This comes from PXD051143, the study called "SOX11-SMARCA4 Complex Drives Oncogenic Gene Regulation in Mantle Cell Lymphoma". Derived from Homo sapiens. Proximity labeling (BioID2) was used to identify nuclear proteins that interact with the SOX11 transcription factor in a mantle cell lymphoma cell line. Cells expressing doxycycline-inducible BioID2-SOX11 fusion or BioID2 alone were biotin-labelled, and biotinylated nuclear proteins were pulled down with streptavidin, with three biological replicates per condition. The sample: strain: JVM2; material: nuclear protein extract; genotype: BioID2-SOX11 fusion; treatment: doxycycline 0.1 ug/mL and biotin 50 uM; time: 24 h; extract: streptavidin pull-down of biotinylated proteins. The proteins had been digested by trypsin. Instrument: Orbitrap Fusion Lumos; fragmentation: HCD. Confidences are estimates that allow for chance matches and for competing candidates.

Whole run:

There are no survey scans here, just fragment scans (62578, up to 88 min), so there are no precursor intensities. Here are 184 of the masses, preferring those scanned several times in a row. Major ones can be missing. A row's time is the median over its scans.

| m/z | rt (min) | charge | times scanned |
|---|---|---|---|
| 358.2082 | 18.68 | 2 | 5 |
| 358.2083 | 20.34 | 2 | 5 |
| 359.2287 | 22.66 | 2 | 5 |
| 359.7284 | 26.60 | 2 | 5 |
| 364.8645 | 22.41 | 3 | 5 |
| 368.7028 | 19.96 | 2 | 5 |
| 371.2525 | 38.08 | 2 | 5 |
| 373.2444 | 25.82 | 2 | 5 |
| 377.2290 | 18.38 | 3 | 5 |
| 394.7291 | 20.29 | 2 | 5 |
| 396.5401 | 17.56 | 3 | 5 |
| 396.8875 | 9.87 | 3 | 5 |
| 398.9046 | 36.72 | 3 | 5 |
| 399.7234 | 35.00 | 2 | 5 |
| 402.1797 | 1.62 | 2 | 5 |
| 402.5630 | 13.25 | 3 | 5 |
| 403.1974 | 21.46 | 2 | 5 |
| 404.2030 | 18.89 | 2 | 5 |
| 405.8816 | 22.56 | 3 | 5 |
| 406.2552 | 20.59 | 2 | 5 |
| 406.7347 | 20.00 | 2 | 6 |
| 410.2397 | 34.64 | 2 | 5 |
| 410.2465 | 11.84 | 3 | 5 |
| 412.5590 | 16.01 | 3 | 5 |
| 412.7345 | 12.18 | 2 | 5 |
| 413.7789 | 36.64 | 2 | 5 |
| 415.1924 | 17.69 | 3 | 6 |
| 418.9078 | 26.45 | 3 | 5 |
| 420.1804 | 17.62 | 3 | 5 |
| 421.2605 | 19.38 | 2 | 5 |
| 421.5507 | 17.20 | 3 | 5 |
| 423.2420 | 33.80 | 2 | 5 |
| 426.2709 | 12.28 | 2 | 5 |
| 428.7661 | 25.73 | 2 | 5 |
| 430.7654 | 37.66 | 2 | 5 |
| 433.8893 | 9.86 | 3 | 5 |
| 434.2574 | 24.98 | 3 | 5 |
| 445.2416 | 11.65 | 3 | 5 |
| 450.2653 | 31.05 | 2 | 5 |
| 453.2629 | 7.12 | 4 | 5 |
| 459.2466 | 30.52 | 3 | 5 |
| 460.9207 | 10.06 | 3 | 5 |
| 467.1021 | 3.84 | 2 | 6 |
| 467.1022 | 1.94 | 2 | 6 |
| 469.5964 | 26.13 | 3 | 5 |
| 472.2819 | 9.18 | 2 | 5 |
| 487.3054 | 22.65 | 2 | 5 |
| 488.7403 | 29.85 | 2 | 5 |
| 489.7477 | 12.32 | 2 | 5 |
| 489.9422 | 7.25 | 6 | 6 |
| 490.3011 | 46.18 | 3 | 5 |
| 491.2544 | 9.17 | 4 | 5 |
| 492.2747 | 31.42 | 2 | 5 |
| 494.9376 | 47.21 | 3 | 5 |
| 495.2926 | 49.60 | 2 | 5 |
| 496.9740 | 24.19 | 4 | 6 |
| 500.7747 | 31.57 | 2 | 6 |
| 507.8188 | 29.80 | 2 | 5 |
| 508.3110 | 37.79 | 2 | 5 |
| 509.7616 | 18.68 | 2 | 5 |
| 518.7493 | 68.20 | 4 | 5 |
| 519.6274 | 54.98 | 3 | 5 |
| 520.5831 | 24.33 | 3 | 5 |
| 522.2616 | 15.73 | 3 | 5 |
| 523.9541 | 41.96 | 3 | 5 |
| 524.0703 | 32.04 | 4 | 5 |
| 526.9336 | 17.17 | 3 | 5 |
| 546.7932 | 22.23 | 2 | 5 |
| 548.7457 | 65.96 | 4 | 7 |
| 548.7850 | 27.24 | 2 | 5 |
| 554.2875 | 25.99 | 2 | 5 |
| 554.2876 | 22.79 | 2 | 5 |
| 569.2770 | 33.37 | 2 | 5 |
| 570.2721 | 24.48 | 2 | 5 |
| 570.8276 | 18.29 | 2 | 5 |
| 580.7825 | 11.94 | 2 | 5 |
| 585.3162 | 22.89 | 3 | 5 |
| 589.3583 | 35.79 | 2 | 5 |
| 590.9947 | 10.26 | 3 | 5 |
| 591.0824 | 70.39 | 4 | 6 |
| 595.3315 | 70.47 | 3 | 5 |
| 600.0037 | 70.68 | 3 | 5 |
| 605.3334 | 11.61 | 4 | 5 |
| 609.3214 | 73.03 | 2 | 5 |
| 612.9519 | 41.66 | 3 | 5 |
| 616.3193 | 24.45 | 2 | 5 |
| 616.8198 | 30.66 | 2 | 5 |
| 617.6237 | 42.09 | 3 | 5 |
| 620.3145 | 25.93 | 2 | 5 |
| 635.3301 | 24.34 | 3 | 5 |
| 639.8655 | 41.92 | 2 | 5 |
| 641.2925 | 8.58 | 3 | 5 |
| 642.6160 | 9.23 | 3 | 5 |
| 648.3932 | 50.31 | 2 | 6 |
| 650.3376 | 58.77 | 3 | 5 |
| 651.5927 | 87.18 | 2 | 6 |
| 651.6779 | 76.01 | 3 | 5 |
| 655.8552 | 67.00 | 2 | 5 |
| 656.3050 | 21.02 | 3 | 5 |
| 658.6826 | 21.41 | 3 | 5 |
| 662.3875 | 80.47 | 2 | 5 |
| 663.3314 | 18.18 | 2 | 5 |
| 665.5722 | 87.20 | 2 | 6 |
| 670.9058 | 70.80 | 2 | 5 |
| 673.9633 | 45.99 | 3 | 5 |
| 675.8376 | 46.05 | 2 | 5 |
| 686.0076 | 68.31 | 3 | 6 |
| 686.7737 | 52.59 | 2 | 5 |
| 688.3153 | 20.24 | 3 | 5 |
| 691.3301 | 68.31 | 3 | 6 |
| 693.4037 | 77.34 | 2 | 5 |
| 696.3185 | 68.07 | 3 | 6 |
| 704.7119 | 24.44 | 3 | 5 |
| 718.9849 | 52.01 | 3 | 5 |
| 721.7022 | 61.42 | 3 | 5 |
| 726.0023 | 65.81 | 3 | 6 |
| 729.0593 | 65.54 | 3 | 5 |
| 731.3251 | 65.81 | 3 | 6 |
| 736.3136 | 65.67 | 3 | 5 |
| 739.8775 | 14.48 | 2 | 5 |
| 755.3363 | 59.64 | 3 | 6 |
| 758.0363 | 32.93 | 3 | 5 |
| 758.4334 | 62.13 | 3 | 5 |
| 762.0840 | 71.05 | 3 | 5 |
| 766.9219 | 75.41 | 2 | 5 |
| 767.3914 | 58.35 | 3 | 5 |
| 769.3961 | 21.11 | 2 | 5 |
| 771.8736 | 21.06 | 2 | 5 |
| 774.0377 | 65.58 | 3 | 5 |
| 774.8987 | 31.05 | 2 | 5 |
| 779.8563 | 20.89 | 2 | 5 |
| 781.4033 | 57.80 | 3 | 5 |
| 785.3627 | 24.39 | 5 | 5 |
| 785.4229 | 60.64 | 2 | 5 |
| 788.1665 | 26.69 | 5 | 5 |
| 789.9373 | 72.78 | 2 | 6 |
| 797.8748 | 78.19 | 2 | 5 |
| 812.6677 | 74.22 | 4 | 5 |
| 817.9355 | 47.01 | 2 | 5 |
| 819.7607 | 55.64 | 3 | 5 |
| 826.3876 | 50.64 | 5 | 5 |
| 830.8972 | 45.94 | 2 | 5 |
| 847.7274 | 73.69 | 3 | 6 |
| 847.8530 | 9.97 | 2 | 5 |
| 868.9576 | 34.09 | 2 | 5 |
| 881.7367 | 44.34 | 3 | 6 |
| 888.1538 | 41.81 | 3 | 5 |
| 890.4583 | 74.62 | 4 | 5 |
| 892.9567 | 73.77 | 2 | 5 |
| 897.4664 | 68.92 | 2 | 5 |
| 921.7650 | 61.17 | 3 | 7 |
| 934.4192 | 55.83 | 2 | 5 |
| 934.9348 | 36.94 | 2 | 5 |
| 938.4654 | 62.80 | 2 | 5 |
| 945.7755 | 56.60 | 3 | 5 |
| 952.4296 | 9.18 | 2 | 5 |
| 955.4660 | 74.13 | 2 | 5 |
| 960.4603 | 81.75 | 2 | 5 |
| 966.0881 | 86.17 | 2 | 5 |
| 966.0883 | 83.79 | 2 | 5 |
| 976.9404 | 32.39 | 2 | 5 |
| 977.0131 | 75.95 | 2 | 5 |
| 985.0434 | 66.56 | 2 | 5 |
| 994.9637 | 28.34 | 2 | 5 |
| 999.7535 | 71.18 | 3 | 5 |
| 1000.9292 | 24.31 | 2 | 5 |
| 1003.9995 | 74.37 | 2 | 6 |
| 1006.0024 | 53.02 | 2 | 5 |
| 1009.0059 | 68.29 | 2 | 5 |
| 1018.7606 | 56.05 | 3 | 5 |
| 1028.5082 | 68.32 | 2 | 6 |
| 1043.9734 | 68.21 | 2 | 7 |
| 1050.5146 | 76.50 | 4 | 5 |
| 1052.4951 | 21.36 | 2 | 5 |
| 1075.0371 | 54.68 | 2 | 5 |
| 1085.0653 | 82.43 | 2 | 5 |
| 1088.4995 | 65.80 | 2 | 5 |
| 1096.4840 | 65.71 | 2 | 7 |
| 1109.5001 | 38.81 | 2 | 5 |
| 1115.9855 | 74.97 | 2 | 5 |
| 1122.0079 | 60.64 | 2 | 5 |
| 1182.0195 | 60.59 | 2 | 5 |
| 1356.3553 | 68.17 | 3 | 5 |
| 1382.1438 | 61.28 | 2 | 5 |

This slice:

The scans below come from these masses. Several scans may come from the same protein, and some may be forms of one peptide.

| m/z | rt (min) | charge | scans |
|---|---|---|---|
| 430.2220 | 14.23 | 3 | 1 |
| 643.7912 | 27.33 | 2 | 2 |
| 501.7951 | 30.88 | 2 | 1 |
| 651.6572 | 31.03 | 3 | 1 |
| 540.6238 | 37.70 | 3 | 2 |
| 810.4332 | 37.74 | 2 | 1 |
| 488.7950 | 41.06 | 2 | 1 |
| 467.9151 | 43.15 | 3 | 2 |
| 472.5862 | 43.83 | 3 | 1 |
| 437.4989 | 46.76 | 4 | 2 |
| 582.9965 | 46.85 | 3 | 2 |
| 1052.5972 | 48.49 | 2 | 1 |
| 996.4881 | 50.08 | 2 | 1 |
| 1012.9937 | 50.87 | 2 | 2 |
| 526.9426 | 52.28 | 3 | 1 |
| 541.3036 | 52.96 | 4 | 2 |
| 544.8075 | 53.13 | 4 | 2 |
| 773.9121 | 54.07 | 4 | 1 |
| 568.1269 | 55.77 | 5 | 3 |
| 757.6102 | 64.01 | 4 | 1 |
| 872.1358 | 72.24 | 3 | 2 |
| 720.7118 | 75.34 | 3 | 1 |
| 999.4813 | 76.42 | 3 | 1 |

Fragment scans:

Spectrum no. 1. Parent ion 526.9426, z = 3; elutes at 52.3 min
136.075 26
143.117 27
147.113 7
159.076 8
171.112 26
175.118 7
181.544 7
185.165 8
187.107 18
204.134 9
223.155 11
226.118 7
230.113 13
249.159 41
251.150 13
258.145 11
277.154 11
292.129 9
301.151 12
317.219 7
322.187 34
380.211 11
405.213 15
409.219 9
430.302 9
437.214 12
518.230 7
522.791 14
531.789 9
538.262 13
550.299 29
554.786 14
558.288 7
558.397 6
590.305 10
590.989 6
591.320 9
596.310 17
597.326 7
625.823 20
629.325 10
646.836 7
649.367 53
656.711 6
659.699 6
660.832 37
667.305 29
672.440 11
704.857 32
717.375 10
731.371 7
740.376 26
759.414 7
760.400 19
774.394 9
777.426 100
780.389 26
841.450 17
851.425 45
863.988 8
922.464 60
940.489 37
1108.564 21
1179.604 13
Rank 1: VASAAAK(+58.01)AALEEFSR, probability 0.75
Source protein: SWI/SNF complex subunit SMARCC1 (SMARCC1, Q92922), if the peptide is right
Marked peaks:
y1 175.118
y3 409.219
y4 538.262
y5 667.305
y6 780.389
y7 851.425
y8 922.464
y9 1108.564
y9²⁺ 554.786
y10 1179.604
y10²⁺ 590.305
y11²⁺ 625.823
y13²⁺ 704.857
y14²⁺ 740.376
b2 171.112
b3 258.145
y14-H2O²⁺ 731.371
a2 143.117
internal ASA 230.113
internal ASAA 301.151

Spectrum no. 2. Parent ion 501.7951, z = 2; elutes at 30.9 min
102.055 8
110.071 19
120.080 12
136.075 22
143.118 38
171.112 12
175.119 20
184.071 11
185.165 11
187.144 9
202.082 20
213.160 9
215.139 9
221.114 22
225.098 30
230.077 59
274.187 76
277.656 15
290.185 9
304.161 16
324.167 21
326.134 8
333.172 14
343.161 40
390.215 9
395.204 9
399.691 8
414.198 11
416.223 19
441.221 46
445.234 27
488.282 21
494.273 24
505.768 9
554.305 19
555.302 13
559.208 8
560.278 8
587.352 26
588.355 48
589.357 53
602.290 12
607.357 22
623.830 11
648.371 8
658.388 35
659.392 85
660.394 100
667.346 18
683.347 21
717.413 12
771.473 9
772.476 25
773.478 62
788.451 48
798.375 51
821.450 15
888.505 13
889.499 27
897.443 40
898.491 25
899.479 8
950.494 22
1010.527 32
Rank 1: unknown
Several fragments fit a peptide of similar m/z: GISHVIVDEIHER, 3+, precursor 501.94. Ions: b2 171.112, y1 175.119, y2 304.161, b4 395.204, y3 441.221, b5 494.273, y4 554.305, b6 607.357, y5 683.347, y6 798.375, b8 821.450, y7 897.443, b9 950.494, y8 1010.527

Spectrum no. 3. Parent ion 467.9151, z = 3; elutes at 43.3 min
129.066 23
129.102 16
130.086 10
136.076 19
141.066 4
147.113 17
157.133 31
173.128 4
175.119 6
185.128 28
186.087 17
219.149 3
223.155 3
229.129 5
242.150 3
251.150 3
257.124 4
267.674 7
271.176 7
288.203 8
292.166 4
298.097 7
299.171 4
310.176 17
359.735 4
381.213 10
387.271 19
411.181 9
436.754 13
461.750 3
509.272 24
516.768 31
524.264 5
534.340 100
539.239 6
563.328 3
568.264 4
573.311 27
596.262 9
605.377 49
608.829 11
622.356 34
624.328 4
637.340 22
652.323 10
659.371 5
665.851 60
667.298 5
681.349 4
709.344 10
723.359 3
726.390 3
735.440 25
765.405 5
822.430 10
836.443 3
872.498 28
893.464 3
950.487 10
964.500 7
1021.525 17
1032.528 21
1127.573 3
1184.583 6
Rank 1: AGGALC(+57.02)HILGAAYK, probability 0.99
Source protein: SWI/SNF complex subunit SMARCC1 (SMARCC1, Q92922)
Marked peaks:
y1 147.113
y2 310.176
y3 381.213
y5 509.272
y6 622.356
y7 735.440
y8 872.498
y8²⁺ 436.754
y9 1032.528
y9²⁺ 516.768
y10²⁺ 573.311
y11²⁺ 608.829
y12²⁺ 637.340
y13²⁺ 665.851
b2 129.066
b3 186.087
b4 257.124
b7 667.298
b9 893.464
b10 950.487
b11 1021.525
y1-H2O 129.102
y1-NH3 130.086
y2-H2O 292.166
a4 229.129
internal AL-CO 157.133
internal AL 185.128
internal HI-CO 223.155
internal GAL 242.150
internal HI 251.150
internal C(+57.02)H 298.097
internal GGAL 299.171
internal LC(+57.02)H 411.181
internal LC(+57.02)HI 524.264
immonium Y 136.076

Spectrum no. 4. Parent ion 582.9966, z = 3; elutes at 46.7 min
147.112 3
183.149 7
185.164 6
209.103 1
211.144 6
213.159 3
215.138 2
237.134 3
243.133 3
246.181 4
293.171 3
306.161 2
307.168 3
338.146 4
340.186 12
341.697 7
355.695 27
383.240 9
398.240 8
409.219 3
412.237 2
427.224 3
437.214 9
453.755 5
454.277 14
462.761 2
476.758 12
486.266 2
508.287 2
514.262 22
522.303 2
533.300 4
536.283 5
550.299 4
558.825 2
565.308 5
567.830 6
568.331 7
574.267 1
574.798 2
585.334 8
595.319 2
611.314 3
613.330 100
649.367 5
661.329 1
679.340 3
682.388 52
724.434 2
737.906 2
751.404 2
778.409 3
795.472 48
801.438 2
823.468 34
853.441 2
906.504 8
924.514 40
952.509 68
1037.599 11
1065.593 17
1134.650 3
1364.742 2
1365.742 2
Rank 1: VREEVPLELVEAHVK, probability 0.99
Source protein: SWI/SNF complex subunit SMARCC1 (SMARCC1, Q92922)
Marked peaks:
y1 147.112
y2 246.181
y3 383.240
y4 454.277
y6 682.388
y6²⁺ 341.697
y7 795.472
y7²⁺ 398.240
y8 924.514
y8²⁺ 462.761
y9 1037.599
y10 1134.650
y10²⁺ 567.830
b4 514.262
b5 613.330
b5²⁺ 307.168
b6²⁺ 355.695
b7 823.468
b7²⁺ 412.237
b8 952.509
b8²⁺ 476.758
b9 1065.593
b9²⁺ 533.300
b12 1364.742
b13²⁺ 751.404
y5-H2O 565.308
y8-H2O 906.504
y8-H2O²⁺ 453.755
y10-H2O²⁺ 558.825
b5-H2O 595.319
a4 486.266
a5 585.334
internal PL-CO 183.149
internal LV-CO 185.164
internal AH 209.103
internal PL 211.144
internal LV 213.159
internal LE-CO 215.138
internal HV 237.134
internal LE 243.133
internal EAH 338.146
internal PLE 340.186
internal VEAH 437.214
y10²⁺ iso1 568.331
b12 iso1 1365.742

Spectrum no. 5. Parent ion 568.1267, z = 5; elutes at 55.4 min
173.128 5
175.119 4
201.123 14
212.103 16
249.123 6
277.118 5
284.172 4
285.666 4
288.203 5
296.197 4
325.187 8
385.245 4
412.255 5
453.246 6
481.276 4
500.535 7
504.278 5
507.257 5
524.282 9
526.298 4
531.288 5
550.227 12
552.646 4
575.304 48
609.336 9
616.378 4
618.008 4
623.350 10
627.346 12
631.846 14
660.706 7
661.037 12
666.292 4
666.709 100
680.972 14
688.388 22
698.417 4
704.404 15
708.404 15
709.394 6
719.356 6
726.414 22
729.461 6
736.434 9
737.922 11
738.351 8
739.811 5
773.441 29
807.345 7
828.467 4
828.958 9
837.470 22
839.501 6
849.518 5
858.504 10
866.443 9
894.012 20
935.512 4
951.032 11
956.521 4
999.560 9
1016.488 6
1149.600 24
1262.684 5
Rank 1: VTIAQGGVLPNIQAVLLPK(+58.01)KTESHHK, probability 0.65; or VTIAQGGVLPNIQAVLLPKK(+58.01)TESHHK, probability 0.05
The fragments leave the site open.
Source protein: Histone H2A type 2-A (H2AC18, Q6FI13) (or a close relative), if the peptide is right
Marked peaks, taking the likeliest candidate:
y2 284.172
y6 738.351
y7 866.443
y9 1149.600
y9²⁺ 575.304
y10 1262.684
y10²⁺ 631.846
y11²⁺ 688.388
y12²⁺ 737.922
y13²⁺ 773.441
y14²⁺ 837.470
y15²⁺ 894.012
y16²⁺ 951.032
y17²⁺ 999.560
y17³⁺ 666.709
y18³⁺ 704.404
b2 201.123
b4 385.245
b7 627.346
b8 726.414
b9 839.501
y14-H2O²⁺ 828.467
y14-NH3²⁺ 828.958
b3-H2O 296.197
b7-H2O 609.336
b8-H2O 708.404
b8-NH3 709.394
a2 173.128
a8 698.417
internal PN 212.103
internal LPN 325.187
internal PK(+58.01)K 412.255
internal PNIQ 453.246
internal PNIQA 524.282
internal PNIQAV 623.350

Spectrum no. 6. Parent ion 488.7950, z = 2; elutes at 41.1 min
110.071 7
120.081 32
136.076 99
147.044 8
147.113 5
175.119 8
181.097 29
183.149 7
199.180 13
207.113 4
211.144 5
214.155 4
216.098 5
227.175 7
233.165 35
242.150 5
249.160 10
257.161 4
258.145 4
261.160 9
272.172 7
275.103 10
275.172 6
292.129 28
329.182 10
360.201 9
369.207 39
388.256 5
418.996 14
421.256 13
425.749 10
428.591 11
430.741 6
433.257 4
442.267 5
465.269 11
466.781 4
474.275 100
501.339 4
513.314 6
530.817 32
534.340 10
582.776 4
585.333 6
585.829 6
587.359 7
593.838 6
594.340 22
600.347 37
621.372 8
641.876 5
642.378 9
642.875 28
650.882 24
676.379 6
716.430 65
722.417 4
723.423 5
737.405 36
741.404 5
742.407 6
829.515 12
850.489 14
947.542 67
Rank 1: FLSQLIQK, probability 0.99
Source protein: RNA helicase aquarius (AQR, O60306)
Marked peaks:
y1 147.113
y2 275.172
y3 388.256
y4 501.339
y6 716.430
y7 829.515
b2 261.160
y2-H2O 257.161
y2-NH3 258.145
a2 233.165
immonium F 120.081
Probably mixed in: YQILPLHSQIPR, 3+, precursor 488.95. Ions: y1 175.119, y2 272.172, b2 292.129, y4 513.314, y5 600.347, y6 737.405, y7 850.489, y8 947.542

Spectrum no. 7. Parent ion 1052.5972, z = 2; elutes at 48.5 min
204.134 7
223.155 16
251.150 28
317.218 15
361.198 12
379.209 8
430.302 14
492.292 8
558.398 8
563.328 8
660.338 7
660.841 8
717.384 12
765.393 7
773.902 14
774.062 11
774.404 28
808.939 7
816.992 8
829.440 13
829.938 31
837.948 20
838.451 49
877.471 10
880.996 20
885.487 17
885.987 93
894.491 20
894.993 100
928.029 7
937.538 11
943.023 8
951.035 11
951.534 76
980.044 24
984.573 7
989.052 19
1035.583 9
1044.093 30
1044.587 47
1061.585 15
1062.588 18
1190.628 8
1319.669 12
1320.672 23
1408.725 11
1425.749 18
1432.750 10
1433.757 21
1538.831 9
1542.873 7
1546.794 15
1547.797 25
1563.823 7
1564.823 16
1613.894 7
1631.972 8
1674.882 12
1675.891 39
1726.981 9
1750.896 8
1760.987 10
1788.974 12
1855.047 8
Rank 1: HLQLAIRNDEELNKLLGK, probability 0.99
Source protein: Histone H2A type 2-A (H2AC18, Q6FI13) (or a close relative)
Marked peaks:
y2 204.134
y3 317.218
y4 430.302
y5 558.398
b2 251.150
b3 379.209
b4 492.292
b5 563.328
b9 1061.585
b10 1190.628
b11 1319.669
b11²⁺ 660.338
b12 1432.750
b13 1546.794
b13²⁺ 773.902
b14 1674.882
b14²⁺ 837.948
b15²⁺ 894.491
b16²⁺ 951.035
b3-H2O 361.198
b13-NH3²⁺ 765.393
b14-NH3²⁺ 829.440
b15-H2O²⁺ 885.487
a2 223.155
precursor-NH3²⁺ 1044.093
b11²⁺ iso1 660.841
precursor-NH3²⁺ iso1 1044.587
b9 iso1 1062.588
b13 iso1 1547.797

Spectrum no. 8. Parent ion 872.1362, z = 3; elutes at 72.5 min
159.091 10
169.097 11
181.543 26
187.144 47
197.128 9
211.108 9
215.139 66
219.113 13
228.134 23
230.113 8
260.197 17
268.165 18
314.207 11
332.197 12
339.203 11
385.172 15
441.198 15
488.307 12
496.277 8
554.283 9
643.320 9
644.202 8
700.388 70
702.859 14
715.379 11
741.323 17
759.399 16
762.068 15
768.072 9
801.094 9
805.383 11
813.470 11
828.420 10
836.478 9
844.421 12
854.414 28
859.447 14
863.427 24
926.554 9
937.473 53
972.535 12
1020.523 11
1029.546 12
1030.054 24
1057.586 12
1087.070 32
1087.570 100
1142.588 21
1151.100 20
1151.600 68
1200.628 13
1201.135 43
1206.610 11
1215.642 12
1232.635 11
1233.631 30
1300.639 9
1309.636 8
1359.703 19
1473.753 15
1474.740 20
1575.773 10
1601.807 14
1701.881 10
Rank 1: TLVQNN(+0.98)C(+57.02)LTRPNIYLIPDIDLK, probability 0.55; or TLVQN(+0.98)NC(+57.02)LTRPNIYLIPDIDLK, probability 0.30
The fragments leave the site open.
Source protein: SWI/SNF complex subunit SMARCC1 (SMARCC1, Q92922)
Marked peaks, taking the likeliest candidate:
y2 260.197
y4 488.307
y6 700.388
y7 813.470
y8 926.554
y16²⁺ 972.535
y17²⁺ 1030.054
y18²⁺ 1087.070
y19²⁺ 1151.100
y20²⁺ 1200.628
b2 215.139
b3 314.207
y19-NH3²⁺ 1142.588
b2-H2O 197.128
a2 187.144
internal PDID 441.198
internal PDIDL 554.283

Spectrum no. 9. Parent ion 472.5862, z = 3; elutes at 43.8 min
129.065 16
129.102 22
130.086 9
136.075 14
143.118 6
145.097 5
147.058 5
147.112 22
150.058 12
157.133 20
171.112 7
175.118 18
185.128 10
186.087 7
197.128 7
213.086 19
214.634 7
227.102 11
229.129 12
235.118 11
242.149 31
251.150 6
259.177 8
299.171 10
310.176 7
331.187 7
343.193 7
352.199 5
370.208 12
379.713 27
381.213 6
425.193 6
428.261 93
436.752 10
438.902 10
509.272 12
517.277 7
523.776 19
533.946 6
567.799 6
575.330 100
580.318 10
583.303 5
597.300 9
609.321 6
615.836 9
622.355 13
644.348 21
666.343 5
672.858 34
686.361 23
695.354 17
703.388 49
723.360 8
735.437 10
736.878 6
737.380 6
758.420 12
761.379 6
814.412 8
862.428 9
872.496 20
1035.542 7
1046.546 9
Against scan 3, the neutral mass is about 14.01 Da heavier. Shared peaks include that scan's y1, y2, y3, y5, y6, y7, y8 and y8²⁺. Shifted by that mass, divided by the ion's charge: scan 3's b11 to 1035.542, y9 to 1046.546, y9²⁺ to 523.776, y10²⁺ to 580.318, y11²⁺ to 615.836.
Rank 1: AGGALC(+71.04)HILGAAYK, probability 0.90
Source protein: SWI/SNF complex subunit SMARCC1 (SMARCC1, Q92922)
Marked peaks:
y1 147.112
y2 310.176
y3 381.213
y5 509.272
y6 622.355
y7 735.437
y8 872.496
y8²⁺ 436.752
y9 1046.546
y9²⁺ 523.776
y10²⁺ 580.318
y11²⁺ 615.836
y12²⁺ 644.348
y13²⁺ 672.858
b2 129.065
b3 186.087
b5 370.208
b11 1035.542
y1-H2O 129.102
y1-NH3 130.086
b5-H2O 352.199
internal GAL 242.149
internal GGAL 299.171
internal LC(+71.04)H 425.193
immonium Y 136.075

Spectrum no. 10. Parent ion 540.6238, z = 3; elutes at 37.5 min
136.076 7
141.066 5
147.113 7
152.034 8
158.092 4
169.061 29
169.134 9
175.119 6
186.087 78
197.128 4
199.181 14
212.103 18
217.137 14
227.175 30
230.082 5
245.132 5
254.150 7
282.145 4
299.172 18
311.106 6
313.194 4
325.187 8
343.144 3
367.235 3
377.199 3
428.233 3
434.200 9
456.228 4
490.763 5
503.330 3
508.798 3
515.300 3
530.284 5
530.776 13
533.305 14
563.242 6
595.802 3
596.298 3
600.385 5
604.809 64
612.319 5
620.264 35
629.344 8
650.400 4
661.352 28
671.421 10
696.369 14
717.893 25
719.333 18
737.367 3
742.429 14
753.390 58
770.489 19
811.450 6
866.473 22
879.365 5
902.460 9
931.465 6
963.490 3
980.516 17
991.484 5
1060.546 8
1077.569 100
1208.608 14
Rank 1: GQILMPNIGYGSNKK, probability 0.99
Source protein: Large ribosomal subunit protein eL32 (RPL32, P62910)
Marked peaks:
y1 147.113
y5 533.305
y6 696.369
y7 753.390
y7²⁺ 377.199
y8 866.473
y9 980.516
y9²⁺ 490.763
y10 1077.569
y11 1208.608
y11²⁺ 604.809
y12²⁺ 661.352
y13²⁺ 717.893
b2 186.087
b3 299.172
y9-NH3 963.490
y10-NH3 1060.546
y10-H2O²⁺ 530.284
y10-NH3²⁺ 530.776
y11-H2O²⁺ 595.802
y11-NH3²⁺ 596.298
b2-NH3 169.061
b3-NH3 282.145
a2 158.092
internal IL-CO 199.181
internal PN 212.103
internal LM-CO 217.137
internal IL 227.175
internal LM 245.132
internal PNI 325.187
internal MPN 343.144
internal LMPN 456.228
immonium Y 136.076
Probably mixed in: KLC(+57.02)LNIC(+57.02)VGESGDR, 3+, precursor 540.93. Ions: y1 175.119, y4 434.200, b4 515.300, y5 563.242, y6 620.264, b5 629.344, y7 719.333, b6 742.429, y8 879.365, b7 902.460

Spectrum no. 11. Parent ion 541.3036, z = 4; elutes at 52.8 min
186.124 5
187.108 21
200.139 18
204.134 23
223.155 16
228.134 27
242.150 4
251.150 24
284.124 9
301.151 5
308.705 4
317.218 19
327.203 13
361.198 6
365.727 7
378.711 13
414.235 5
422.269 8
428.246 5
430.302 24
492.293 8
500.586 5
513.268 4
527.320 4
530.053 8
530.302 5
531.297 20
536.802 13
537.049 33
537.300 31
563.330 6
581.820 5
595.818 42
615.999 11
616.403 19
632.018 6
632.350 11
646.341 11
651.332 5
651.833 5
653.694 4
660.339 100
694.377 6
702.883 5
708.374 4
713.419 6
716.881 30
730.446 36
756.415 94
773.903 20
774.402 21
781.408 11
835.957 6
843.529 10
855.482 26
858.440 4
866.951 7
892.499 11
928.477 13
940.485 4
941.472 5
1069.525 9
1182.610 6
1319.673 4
Against scan 7, this peptide measures about 58.01 Da heavier. The peaks in common include scan 7's b4, b5, b11, b11²⁺, b13²⁺, y2, y3 and y4. Shifted by that mass, divided by the ion's charge: scan 7's b14²⁺ to 866.951, y5 to 616.403.
Rank 1: HLQLAIRNDEELNK(+58.01)LLGK, probability 0.75
Source protein: Histone H2A type 2-A (H2AC18, Q6FI13) (or a close relative), if the peptide is right
Marked peaks:
y2 204.134
y3 317.218
y4 430.302
y5 616.403
y5²⁺ 308.705
y6 730.446
y6²⁺ 365.727
y7 843.529
y7²⁺ 422.269
y14²⁺ 835.957
y15²⁺ 892.499
b2 251.150
b4 492.293
b5 563.330
b9²⁺ 531.297
b10²⁺ 595.818
b11 1319.673
b11²⁺ 660.339
b12²⁺ 716.881
b13²⁺ 773.903
b14²⁺ 866.951
b15³⁺ 615.999
b16³⁺ 653.694
y2-H2O 186.124
y2-NH3 187.108
y6-NH3 713.419
b3-H2O 361.198
b11-H2O²⁺ 651.332
b12-NH3²⁺ 708.374
b14-NH3²⁺ 858.440
a2 223.155
precursor-H2O⁴⁺ 536.802
precursor-NH3⁴⁺ 537.049
internal LN-CO 200.139
internal LN 228.134
internal LQ 242.150
internal NK(+58.01) 301.151
internal LNK(+58.01) 414.235
internal LNK(+58.01)L 527.320
precursor-NH3⁴⁺ iso1 537.300
b11-H2O²⁺ iso1 651.833
b13²⁺ iso1 774.402

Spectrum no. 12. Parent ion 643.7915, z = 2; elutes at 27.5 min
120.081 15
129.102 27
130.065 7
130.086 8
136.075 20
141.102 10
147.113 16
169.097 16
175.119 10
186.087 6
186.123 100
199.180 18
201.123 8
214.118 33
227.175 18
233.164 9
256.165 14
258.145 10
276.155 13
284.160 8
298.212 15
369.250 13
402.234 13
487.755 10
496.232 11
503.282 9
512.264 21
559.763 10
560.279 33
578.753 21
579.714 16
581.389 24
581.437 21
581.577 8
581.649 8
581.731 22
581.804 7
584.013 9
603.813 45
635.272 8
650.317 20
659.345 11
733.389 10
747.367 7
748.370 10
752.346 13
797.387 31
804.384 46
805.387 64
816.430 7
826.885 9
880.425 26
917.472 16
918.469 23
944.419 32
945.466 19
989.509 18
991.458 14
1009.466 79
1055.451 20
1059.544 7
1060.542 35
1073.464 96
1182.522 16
Rank 1: NVEM(+15.99)FM(+15.99)NIEK, probability 0.99
Source protein: SWI/SNF complex subunit SMARCC1 (SMARCC1, Q92922)
Marked peaks:
y1 147.113
y2 276.155
y4 503.282
y5 650.317
y6 797.387
y7 944.419
y8 1073.464
b2 214.118
y1-H2O 129.102
y1-NH3 130.086
y2-H2O 258.145
y6-CH4SO 733.389
y7-CH4SO 880.425
y8-CH4SO 1009.466
y8-H2O 1055.451
a2 186.123
precursor-NH3²⁺ 635.272
immonium F 120.081

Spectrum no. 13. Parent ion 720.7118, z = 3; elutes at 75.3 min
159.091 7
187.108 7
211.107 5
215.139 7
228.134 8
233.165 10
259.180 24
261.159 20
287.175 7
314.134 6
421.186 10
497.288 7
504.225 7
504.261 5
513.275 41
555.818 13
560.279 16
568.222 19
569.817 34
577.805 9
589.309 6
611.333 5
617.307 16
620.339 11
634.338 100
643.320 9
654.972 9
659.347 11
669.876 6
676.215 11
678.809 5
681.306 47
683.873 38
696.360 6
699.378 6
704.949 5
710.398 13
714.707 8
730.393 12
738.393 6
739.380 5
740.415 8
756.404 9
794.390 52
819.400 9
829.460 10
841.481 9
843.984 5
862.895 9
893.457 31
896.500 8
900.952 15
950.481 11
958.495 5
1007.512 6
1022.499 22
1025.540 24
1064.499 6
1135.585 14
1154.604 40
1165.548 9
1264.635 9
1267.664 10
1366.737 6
Rank 1: FLVHNVK(+58.01)ELEVLLM(+15.99)C(+57.02)NK, probability 0.75
Source protein: Large ribosomal subunit protein eL32 (RPL32, P62910), if the peptide is right
Marked peaks:
y3 421.186
y4 568.222
y5 681.306
y6 794.390
y7 893.457
y8 1022.499
y9 1135.585
y10 1264.635
y14²⁺ 900.952
b2 261.159
b4 497.288
b5 611.333
b6 710.398
b7 896.500
b8 1025.540
b8²⁺ 513.275
b9²⁺ 569.817
b10 1267.664
b10²⁺ 634.338
b11 1366.737
b11²⁺ 683.873
b12²⁺ 740.415
b15²⁺ 950.481
b16²⁺ 1007.512
y4-CH4SO 504.225
y5-CH4SO 617.307
y6-CH4SO 730.393
y7-CH4SO 829.460
a2 233.165
precursor-CH4SO³⁺ 699.378
precursor-H2O³⁺ 714.707

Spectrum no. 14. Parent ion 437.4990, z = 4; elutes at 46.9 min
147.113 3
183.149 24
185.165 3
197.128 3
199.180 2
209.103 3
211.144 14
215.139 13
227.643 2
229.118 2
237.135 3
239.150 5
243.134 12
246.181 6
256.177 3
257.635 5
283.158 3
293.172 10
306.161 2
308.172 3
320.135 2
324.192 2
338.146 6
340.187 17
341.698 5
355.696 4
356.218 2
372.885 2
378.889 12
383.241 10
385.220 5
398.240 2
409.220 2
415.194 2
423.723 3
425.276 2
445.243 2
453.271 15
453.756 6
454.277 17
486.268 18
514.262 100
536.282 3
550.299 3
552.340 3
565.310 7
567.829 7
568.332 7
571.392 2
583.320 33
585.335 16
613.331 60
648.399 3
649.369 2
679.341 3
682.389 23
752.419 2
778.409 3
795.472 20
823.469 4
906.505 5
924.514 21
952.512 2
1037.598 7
The same neutral mass as scan 4, in a different charge state and at about the same time. Recurring here: scan 4's y4, y6, y6²⁺, y7, y7²⁺, y8, y9 and y10²⁺.
Rank 1: VREEVPLELVEAHVK, probability 0.99
Source protein: SWI/SNF complex subunit SMARCC1 (SMARCC1, Q92922)
Marked peaks:
y1 147.113
y2 246.181
y3 383.241
y4 454.277
y4²⁺ 227.643
y5 583.320
y6 682.389
y6²⁺ 341.698
y7 795.472
y7²⁺ 398.240
y8 924.514
y9 1037.598
y10²⁺ 567.829
y10³⁺ 378.889
b2 256.177
b3 385.220
b4 514.262
b4²⁺ 257.635
b5 613.331
b6²⁺ 355.696
b7 823.469
b8 952.512
y5-H2O 565.310
y5-H2O²⁺ 283.158
y8-H2O 906.505
y8-H2O²⁺ 453.756
b2-NH3 239.150
a4 486.268
a5 585.335
internal PL-CO 183.149
internal VP 197.128
internal AH 209.103
internal PL 211.144
internal LE-CO 215.139
internal EV 229.118
internal HV 237.135
internal LE 243.134
internal AHV 308.172
internal EAH-H2O 320.135
internal EAH 338.146
internal PLE 340.187
internal LEL 356.218
internal REE 415.194
internal PLEL 453.271
internal PLELV 552.340
y10²⁺ iso1 568.332

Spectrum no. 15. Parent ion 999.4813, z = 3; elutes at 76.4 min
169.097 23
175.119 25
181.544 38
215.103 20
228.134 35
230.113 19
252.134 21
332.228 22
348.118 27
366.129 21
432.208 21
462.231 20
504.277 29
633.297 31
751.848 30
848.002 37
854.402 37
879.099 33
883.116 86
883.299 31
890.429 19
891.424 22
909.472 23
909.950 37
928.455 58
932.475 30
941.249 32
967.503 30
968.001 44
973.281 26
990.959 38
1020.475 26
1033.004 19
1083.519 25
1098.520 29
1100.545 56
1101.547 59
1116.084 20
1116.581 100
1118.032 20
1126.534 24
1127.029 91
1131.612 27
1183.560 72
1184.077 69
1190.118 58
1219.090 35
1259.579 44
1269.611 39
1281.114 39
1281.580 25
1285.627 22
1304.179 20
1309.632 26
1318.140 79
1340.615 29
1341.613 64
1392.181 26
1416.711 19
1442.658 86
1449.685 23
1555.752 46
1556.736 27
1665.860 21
Rank 1: unknown

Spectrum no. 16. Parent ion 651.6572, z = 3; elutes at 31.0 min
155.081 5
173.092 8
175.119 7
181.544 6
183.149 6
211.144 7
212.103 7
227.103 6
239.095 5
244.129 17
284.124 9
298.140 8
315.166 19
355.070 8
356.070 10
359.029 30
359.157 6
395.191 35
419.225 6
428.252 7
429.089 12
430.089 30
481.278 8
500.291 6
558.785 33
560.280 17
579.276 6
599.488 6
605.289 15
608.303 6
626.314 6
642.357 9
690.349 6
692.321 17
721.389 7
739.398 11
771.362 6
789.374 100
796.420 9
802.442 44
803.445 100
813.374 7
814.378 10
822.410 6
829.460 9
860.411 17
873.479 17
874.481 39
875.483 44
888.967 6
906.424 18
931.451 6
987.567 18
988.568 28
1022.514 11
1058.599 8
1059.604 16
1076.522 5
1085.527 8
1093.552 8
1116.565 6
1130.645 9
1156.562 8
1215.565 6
Rank 1: ASAEGPLLGPEAAPSGEGAGSK, probability 0.90
Source protein: Protein cholesin (CHLSN, Q9BRJ6)
Marked peaks:
y5 419.225
y7 605.289
y8 692.321
y9 789.374
y9²⁺ 395.191
y10 860.411
y11 931.451
y13²⁺ 579.276
b4 359.157
b7 626.314
b8 739.398
b9 796.420
b11 1022.514
b12 1093.552
y4-NH3²⁺ 173.092
y9-H2O 771.362
b3-H2O 212.103
b7-H2O 608.303
b8-H2O 721.389
internal EGP 284.124
internal PEA 298.140
Probably mixed in: TAAALAPASLTSAR, 2+, precursor 650.86. Ions: y1 175.119, b3 244.129, b4 315.166, b5 428.252, y8 802.442, y9 873.479

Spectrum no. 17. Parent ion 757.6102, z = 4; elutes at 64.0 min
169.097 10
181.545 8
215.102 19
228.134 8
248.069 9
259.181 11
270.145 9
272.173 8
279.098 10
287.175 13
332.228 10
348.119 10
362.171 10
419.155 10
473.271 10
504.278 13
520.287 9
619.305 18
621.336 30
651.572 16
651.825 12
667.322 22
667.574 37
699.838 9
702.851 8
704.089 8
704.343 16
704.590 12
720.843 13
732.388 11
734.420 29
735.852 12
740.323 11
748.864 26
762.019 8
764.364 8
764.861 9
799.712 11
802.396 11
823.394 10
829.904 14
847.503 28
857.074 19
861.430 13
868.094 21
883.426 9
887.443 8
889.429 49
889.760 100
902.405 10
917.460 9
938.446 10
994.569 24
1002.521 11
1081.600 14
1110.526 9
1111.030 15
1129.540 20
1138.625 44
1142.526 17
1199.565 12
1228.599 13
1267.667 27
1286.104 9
Rank 1: VDFPTAIGM(+15.99)VVERDDGSTLM(+15.99)EIDGDKGK, probability 0.90
Source protein: Actin-like protein 6A (ACTL6A, O96019)
Marked peaks:
y3 332.228
y5 504.278
y6 619.305
y7 732.388
y8 861.430
y21²⁺ 1142.526
y21³⁺ 762.019
y22³⁺ 799.712
y23³⁺ 823.394
y24³⁺ 857.074
y25³⁺ 889.429
y25⁴⁺ 667.322
y26³⁺ 938.446
y26⁴⁺ 704.089
b2 215.102
b3 362.171
y21-CH4SO²⁺ 1110.526
internal PTA 270.145
y25⁴⁺ iso1 667.574
y26⁴⁺ iso1 704.343
y26⁴⁺ iso2 704.590
y25³⁺ iso1 889.760
y21-CH4SO²⁺ iso1 1111.030

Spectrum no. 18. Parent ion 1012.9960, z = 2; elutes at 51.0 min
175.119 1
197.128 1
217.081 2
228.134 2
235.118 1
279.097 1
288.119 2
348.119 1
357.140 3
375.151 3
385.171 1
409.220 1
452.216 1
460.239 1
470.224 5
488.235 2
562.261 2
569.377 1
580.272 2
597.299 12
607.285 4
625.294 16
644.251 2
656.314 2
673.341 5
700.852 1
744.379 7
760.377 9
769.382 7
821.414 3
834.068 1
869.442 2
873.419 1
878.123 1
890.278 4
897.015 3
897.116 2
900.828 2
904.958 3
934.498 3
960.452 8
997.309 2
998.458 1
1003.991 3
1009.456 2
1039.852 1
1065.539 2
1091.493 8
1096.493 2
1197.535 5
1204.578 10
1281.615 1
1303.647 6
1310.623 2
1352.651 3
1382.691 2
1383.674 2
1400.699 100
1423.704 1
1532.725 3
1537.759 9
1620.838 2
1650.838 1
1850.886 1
Rank 1: SEASLHPVLMSEAPWNTR, probability 0.99
Source protein: Actin-like protein 6A (ACTL6A, O96019)
Marked peaks:
y1 175.119
y5 673.341
y6 744.379
y7 873.419
y8 960.452
y9 1091.493
y10 1204.578
y11 1303.647
y12 1400.699
y12²⁺ 700.852
y13 1537.759
y13²⁺ 769.382
y14 1650.838
y15²⁺ 869.442
y16²⁺ 904.958
b2 217.081
b3 288.119
b4 375.151
b5 488.235
b6 625.294
b8 821.414
b9 934.498
b10 1065.539
b12 1281.615
b13 1352.651
b17 1850.886
y5-NH3 656.314
y12-H2O 1382.691
y12-NH3 1383.674
y13-H2O²⁺ 760.377
b4-H2O 357.140
b5-H2O 470.224
b6-H2O 607.285
a5 460.239
a6 597.299
precursor-H2O²⁺ 1003.991
internal PV 197.128
internal HP 235.118
internal SEAP 385.171
internal ASLH 409.220

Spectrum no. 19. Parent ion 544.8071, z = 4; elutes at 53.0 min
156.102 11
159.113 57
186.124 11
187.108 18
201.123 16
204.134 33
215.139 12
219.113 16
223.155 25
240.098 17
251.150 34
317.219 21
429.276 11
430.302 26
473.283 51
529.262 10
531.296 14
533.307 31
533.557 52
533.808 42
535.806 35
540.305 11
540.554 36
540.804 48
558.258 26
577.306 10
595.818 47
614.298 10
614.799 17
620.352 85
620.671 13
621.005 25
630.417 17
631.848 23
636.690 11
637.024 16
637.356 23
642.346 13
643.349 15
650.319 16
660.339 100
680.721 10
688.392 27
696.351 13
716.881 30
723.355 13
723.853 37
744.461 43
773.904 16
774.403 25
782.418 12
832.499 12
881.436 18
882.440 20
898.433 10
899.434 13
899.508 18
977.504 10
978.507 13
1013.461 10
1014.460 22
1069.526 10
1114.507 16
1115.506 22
Compared with scan 7, this peptide measures about 72.02 Da heavier. The peaks in common include that scan's b2, b11²⁺, b13²⁺, y2, y3 and y4. Shifted by that mass: scan 7's y5 to 630.417.
Rank 1: HLQLAIRNDEELNK(+72.02)LLGK, probability 0.75
Source protein: Histone H2A type 2-A (H2AC18, Q6FI13) (or a close relative), if the peptide is right
Marked peaks:
y2 204.134
y3 317.219
y3²⁺ 159.113
y4 430.302
y5 630.417
y6 744.461
y7²⁺ 429.276
y15²⁺ 899.508
b2 251.150
b9²⁺ 531.296
b10²⁺ 595.818
b11²⁺ 660.339
b12²⁺ 716.881
b13²⁺ 773.904
b15³⁺ 620.671
y2-H2O 186.124
y2-NH3 187.108
a2 223.155
precursor-H2O⁴⁺ 540.305
precursor-NH3⁴⁺ 540.554
precursor-NH3⁴⁺ iso1 540.804
b15³⁺ iso1 621.005
b13²⁺ iso1 774.403

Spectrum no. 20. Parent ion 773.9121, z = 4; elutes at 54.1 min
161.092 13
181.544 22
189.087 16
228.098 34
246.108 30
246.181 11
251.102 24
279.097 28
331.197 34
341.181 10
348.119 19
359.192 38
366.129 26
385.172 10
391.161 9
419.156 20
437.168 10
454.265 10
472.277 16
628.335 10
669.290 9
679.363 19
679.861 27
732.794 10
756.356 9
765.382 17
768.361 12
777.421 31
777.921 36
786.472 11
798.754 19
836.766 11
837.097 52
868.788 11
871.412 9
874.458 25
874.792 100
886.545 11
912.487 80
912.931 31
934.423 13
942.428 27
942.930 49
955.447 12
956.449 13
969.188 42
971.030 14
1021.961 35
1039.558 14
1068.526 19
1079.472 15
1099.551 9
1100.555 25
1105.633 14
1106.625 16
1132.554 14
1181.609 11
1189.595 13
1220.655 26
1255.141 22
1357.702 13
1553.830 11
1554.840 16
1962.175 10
Rank 1: STGLILDSGATHTTAIPVHDGYVLQ(+0.98)QGIVK, probability 0.45; or STGLILDSGATHTTAIPVHDGYVLQQ(+0.98)GIVK, probability 0.40
The fragments leave the site open.
Source protein: Actin-like protein 6A (ACTL6A, O96019)
Marked peaks, taking the likeliest candidate:
y2 246.181
y7 786.472
y10 1105.633
y11 1220.655
y12 1357.702
y12²⁺ 679.363
y14 1553.830
y14²⁺ 777.421
y24³⁺ 836.766
y25³⁺ 874.458
b2 189.087
b3 246.108
b4 359.192
b5 472.277
b3-H2O 228.098
b4-H2O 341.181
b5-H2O 454.265
a2 161.092
a4 331.197
y12²⁺ iso1 679.861
y14²⁺ iso1 777.921
y14 iso1 1554.840

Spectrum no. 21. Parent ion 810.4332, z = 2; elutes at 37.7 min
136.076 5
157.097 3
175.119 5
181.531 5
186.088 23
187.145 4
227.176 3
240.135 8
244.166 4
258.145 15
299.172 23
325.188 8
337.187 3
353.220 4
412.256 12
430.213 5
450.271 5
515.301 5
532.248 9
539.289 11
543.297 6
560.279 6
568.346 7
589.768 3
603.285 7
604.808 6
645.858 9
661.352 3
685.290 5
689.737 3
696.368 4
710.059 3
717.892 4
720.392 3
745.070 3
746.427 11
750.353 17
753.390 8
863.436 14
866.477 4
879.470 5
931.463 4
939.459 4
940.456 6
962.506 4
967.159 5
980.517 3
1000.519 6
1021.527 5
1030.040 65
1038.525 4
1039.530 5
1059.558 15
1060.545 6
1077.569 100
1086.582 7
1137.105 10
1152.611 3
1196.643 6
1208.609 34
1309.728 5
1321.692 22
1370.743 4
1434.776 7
The same neutral mass as scan 10, at another charge and at about the same time. Shared peaks include scan 10's y7, y8, y9, y10, y11, y11²⁺, y12²⁺ and y13²⁺.
Rank 1: GQILMPNIGYGSNKK, probability 0.99
Source protein: Large ribosomal subunit protein eL32 (RPL32, P62910)
Marked peaks:
y6 696.368
y7 753.390
y8 866.477
y9 980.517
y10 1077.569
y10²⁺ 539.289
y11 1208.609
y11²⁺ 604.808
y12 1321.692
y12²⁺ 661.352
y13 1434.776
y13²⁺ 717.892
b2 186.088
b3 299.172
b4 412.256
b5 543.297
y9-H2O 962.506
y10-H2O 1059.558
y10-NH3 1060.545
a5 515.301
internal IL 227.176
internal PNI 325.188
immonium Y 136.076

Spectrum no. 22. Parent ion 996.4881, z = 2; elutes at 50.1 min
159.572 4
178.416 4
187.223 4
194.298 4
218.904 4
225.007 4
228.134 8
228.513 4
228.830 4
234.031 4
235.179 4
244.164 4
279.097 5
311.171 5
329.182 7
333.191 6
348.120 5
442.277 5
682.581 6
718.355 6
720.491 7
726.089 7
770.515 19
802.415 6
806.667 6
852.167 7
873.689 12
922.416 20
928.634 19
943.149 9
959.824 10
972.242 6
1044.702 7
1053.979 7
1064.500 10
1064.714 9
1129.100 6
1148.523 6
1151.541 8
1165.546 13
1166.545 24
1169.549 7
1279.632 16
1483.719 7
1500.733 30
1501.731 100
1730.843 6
Rank 1: unidentified

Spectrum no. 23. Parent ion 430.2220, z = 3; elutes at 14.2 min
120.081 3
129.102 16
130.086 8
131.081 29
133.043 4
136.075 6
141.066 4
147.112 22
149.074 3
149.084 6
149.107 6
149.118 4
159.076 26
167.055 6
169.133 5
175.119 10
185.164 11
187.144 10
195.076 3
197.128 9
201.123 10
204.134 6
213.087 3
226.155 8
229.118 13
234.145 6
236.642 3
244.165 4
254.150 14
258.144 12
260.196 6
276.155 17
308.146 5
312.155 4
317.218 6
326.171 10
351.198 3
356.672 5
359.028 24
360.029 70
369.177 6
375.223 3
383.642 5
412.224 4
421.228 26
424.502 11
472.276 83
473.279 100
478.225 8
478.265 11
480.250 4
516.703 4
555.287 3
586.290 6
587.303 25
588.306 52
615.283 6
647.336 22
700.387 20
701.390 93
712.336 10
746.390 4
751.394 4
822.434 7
Rank 1: VETHATATPFSK, probability 0.90
Source protein: Host cell factor 2 (HCFC2, Q9Y5Z7)
Marked peaks:
y1 147.112
y2 234.145
y4 478.265
y7 751.394
y8 822.434
y9²⁺ 480.250
b2 229.118
y1-H2O 129.102
y1-NH3 130.086
y11-H2O²⁺ 586.290
b3-H2O 312.155
a2 201.123
immonium F 120.081
Probably mixed in: GTLDPVEK, 2+, precursor 429.73. Ions: b2 159.076, y2 276.155, y3 375.223, y4 472.276, y5 587.303, y6 700.387

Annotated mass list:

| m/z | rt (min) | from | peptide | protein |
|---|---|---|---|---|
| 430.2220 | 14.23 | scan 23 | VETHATATPFSK | HCFC2 |
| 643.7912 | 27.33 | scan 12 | NVEM(+15.99)FM(+15.99)NIEK | SMARCC1 |
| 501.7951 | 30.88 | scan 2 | unlabelled | - |
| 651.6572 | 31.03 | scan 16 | ASAEGPLLGPEAAPSGEGAGSK | CHLSN |
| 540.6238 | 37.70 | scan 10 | GQILMPNIGYGSNKK | RPL32 |
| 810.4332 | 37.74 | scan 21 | GQILMPNIGYGSNKK | RPL32 |
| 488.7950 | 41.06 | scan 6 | FLSQLIQK | AQR |
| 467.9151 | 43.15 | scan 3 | AGGALC(+57.02)HILGAAYK | SMARCC1 |
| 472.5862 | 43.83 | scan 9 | AGGALC(+71.04)HILGAAYK | SMARCC1 |
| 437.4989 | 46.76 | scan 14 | VREEVPLELVEAHVK | SMARCC1 |
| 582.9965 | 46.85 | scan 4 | VREEVPLELVEAHVK | SMARCC1 |
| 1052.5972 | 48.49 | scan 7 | HLQLAIRNDEELNKLLGK | H2AC18 (or a close relative) |
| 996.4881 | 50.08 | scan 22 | unlabelled | - |
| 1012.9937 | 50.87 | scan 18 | SEASLHPVLMSEAPWNTR | ACTL6A |
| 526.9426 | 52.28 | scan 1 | VASAAAK(+58.01)AALEEFSR (uncertain) | SMARCC1, if the peptide is right |
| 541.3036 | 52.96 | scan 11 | HLQLAIRNDEELNK(+58.01)LLGK (uncertain) | H2AC18 (or a close relative), if the peptide is right |
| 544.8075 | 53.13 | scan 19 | HLQLAIRNDEELNK(+72.02)LLGK (uncertain) | H2AC18 (or a close relative), if the peptide is right |
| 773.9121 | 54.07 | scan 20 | STGLILDSGATHTTAIPVHDGYVLQ(+0.98)QGIVK (site uncertain) | ACTL6A |
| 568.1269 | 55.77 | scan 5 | VTIAQGGVLPNIQAVLLPK(+58.01)KTESHHK (uncertain) | H2AC18 (or a close relative), if the peptide is right |
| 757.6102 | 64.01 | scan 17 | VDFPTAIGM(+15.99)VVERDDGSTLM(+15.99)EIDGDKGK | ACTL6A |
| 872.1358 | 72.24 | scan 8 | TLVQNN(+0.98)C(+57.02)LTRPNIYLIPDIDLK (site uncertain) | SMARCC1 |
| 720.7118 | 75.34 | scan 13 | FLVHNVK(+58.01)ELEVLLM(+15.99)C(+57.02)NK (uncertain) | RPL32, if the peptide is right |
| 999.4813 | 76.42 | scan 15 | unlabelled | - |

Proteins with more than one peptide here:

- Scans 3, 4, 8, 9, 12 and 14: 4 peptides of SWI/SNF complex subunit SMARCC1 (SMARCC1, Q92922). These scans cover residues 114-127, 148-179 and 725-739 of its 1105 residues. Scan 1 may belong here too.
- Scans 17, 18 and 20: 3 peptides of Actin-like protein 6A (ACTL6A, O96019). These scans cover residues 35-62, 113-130 and 165-194 of its 429 residues.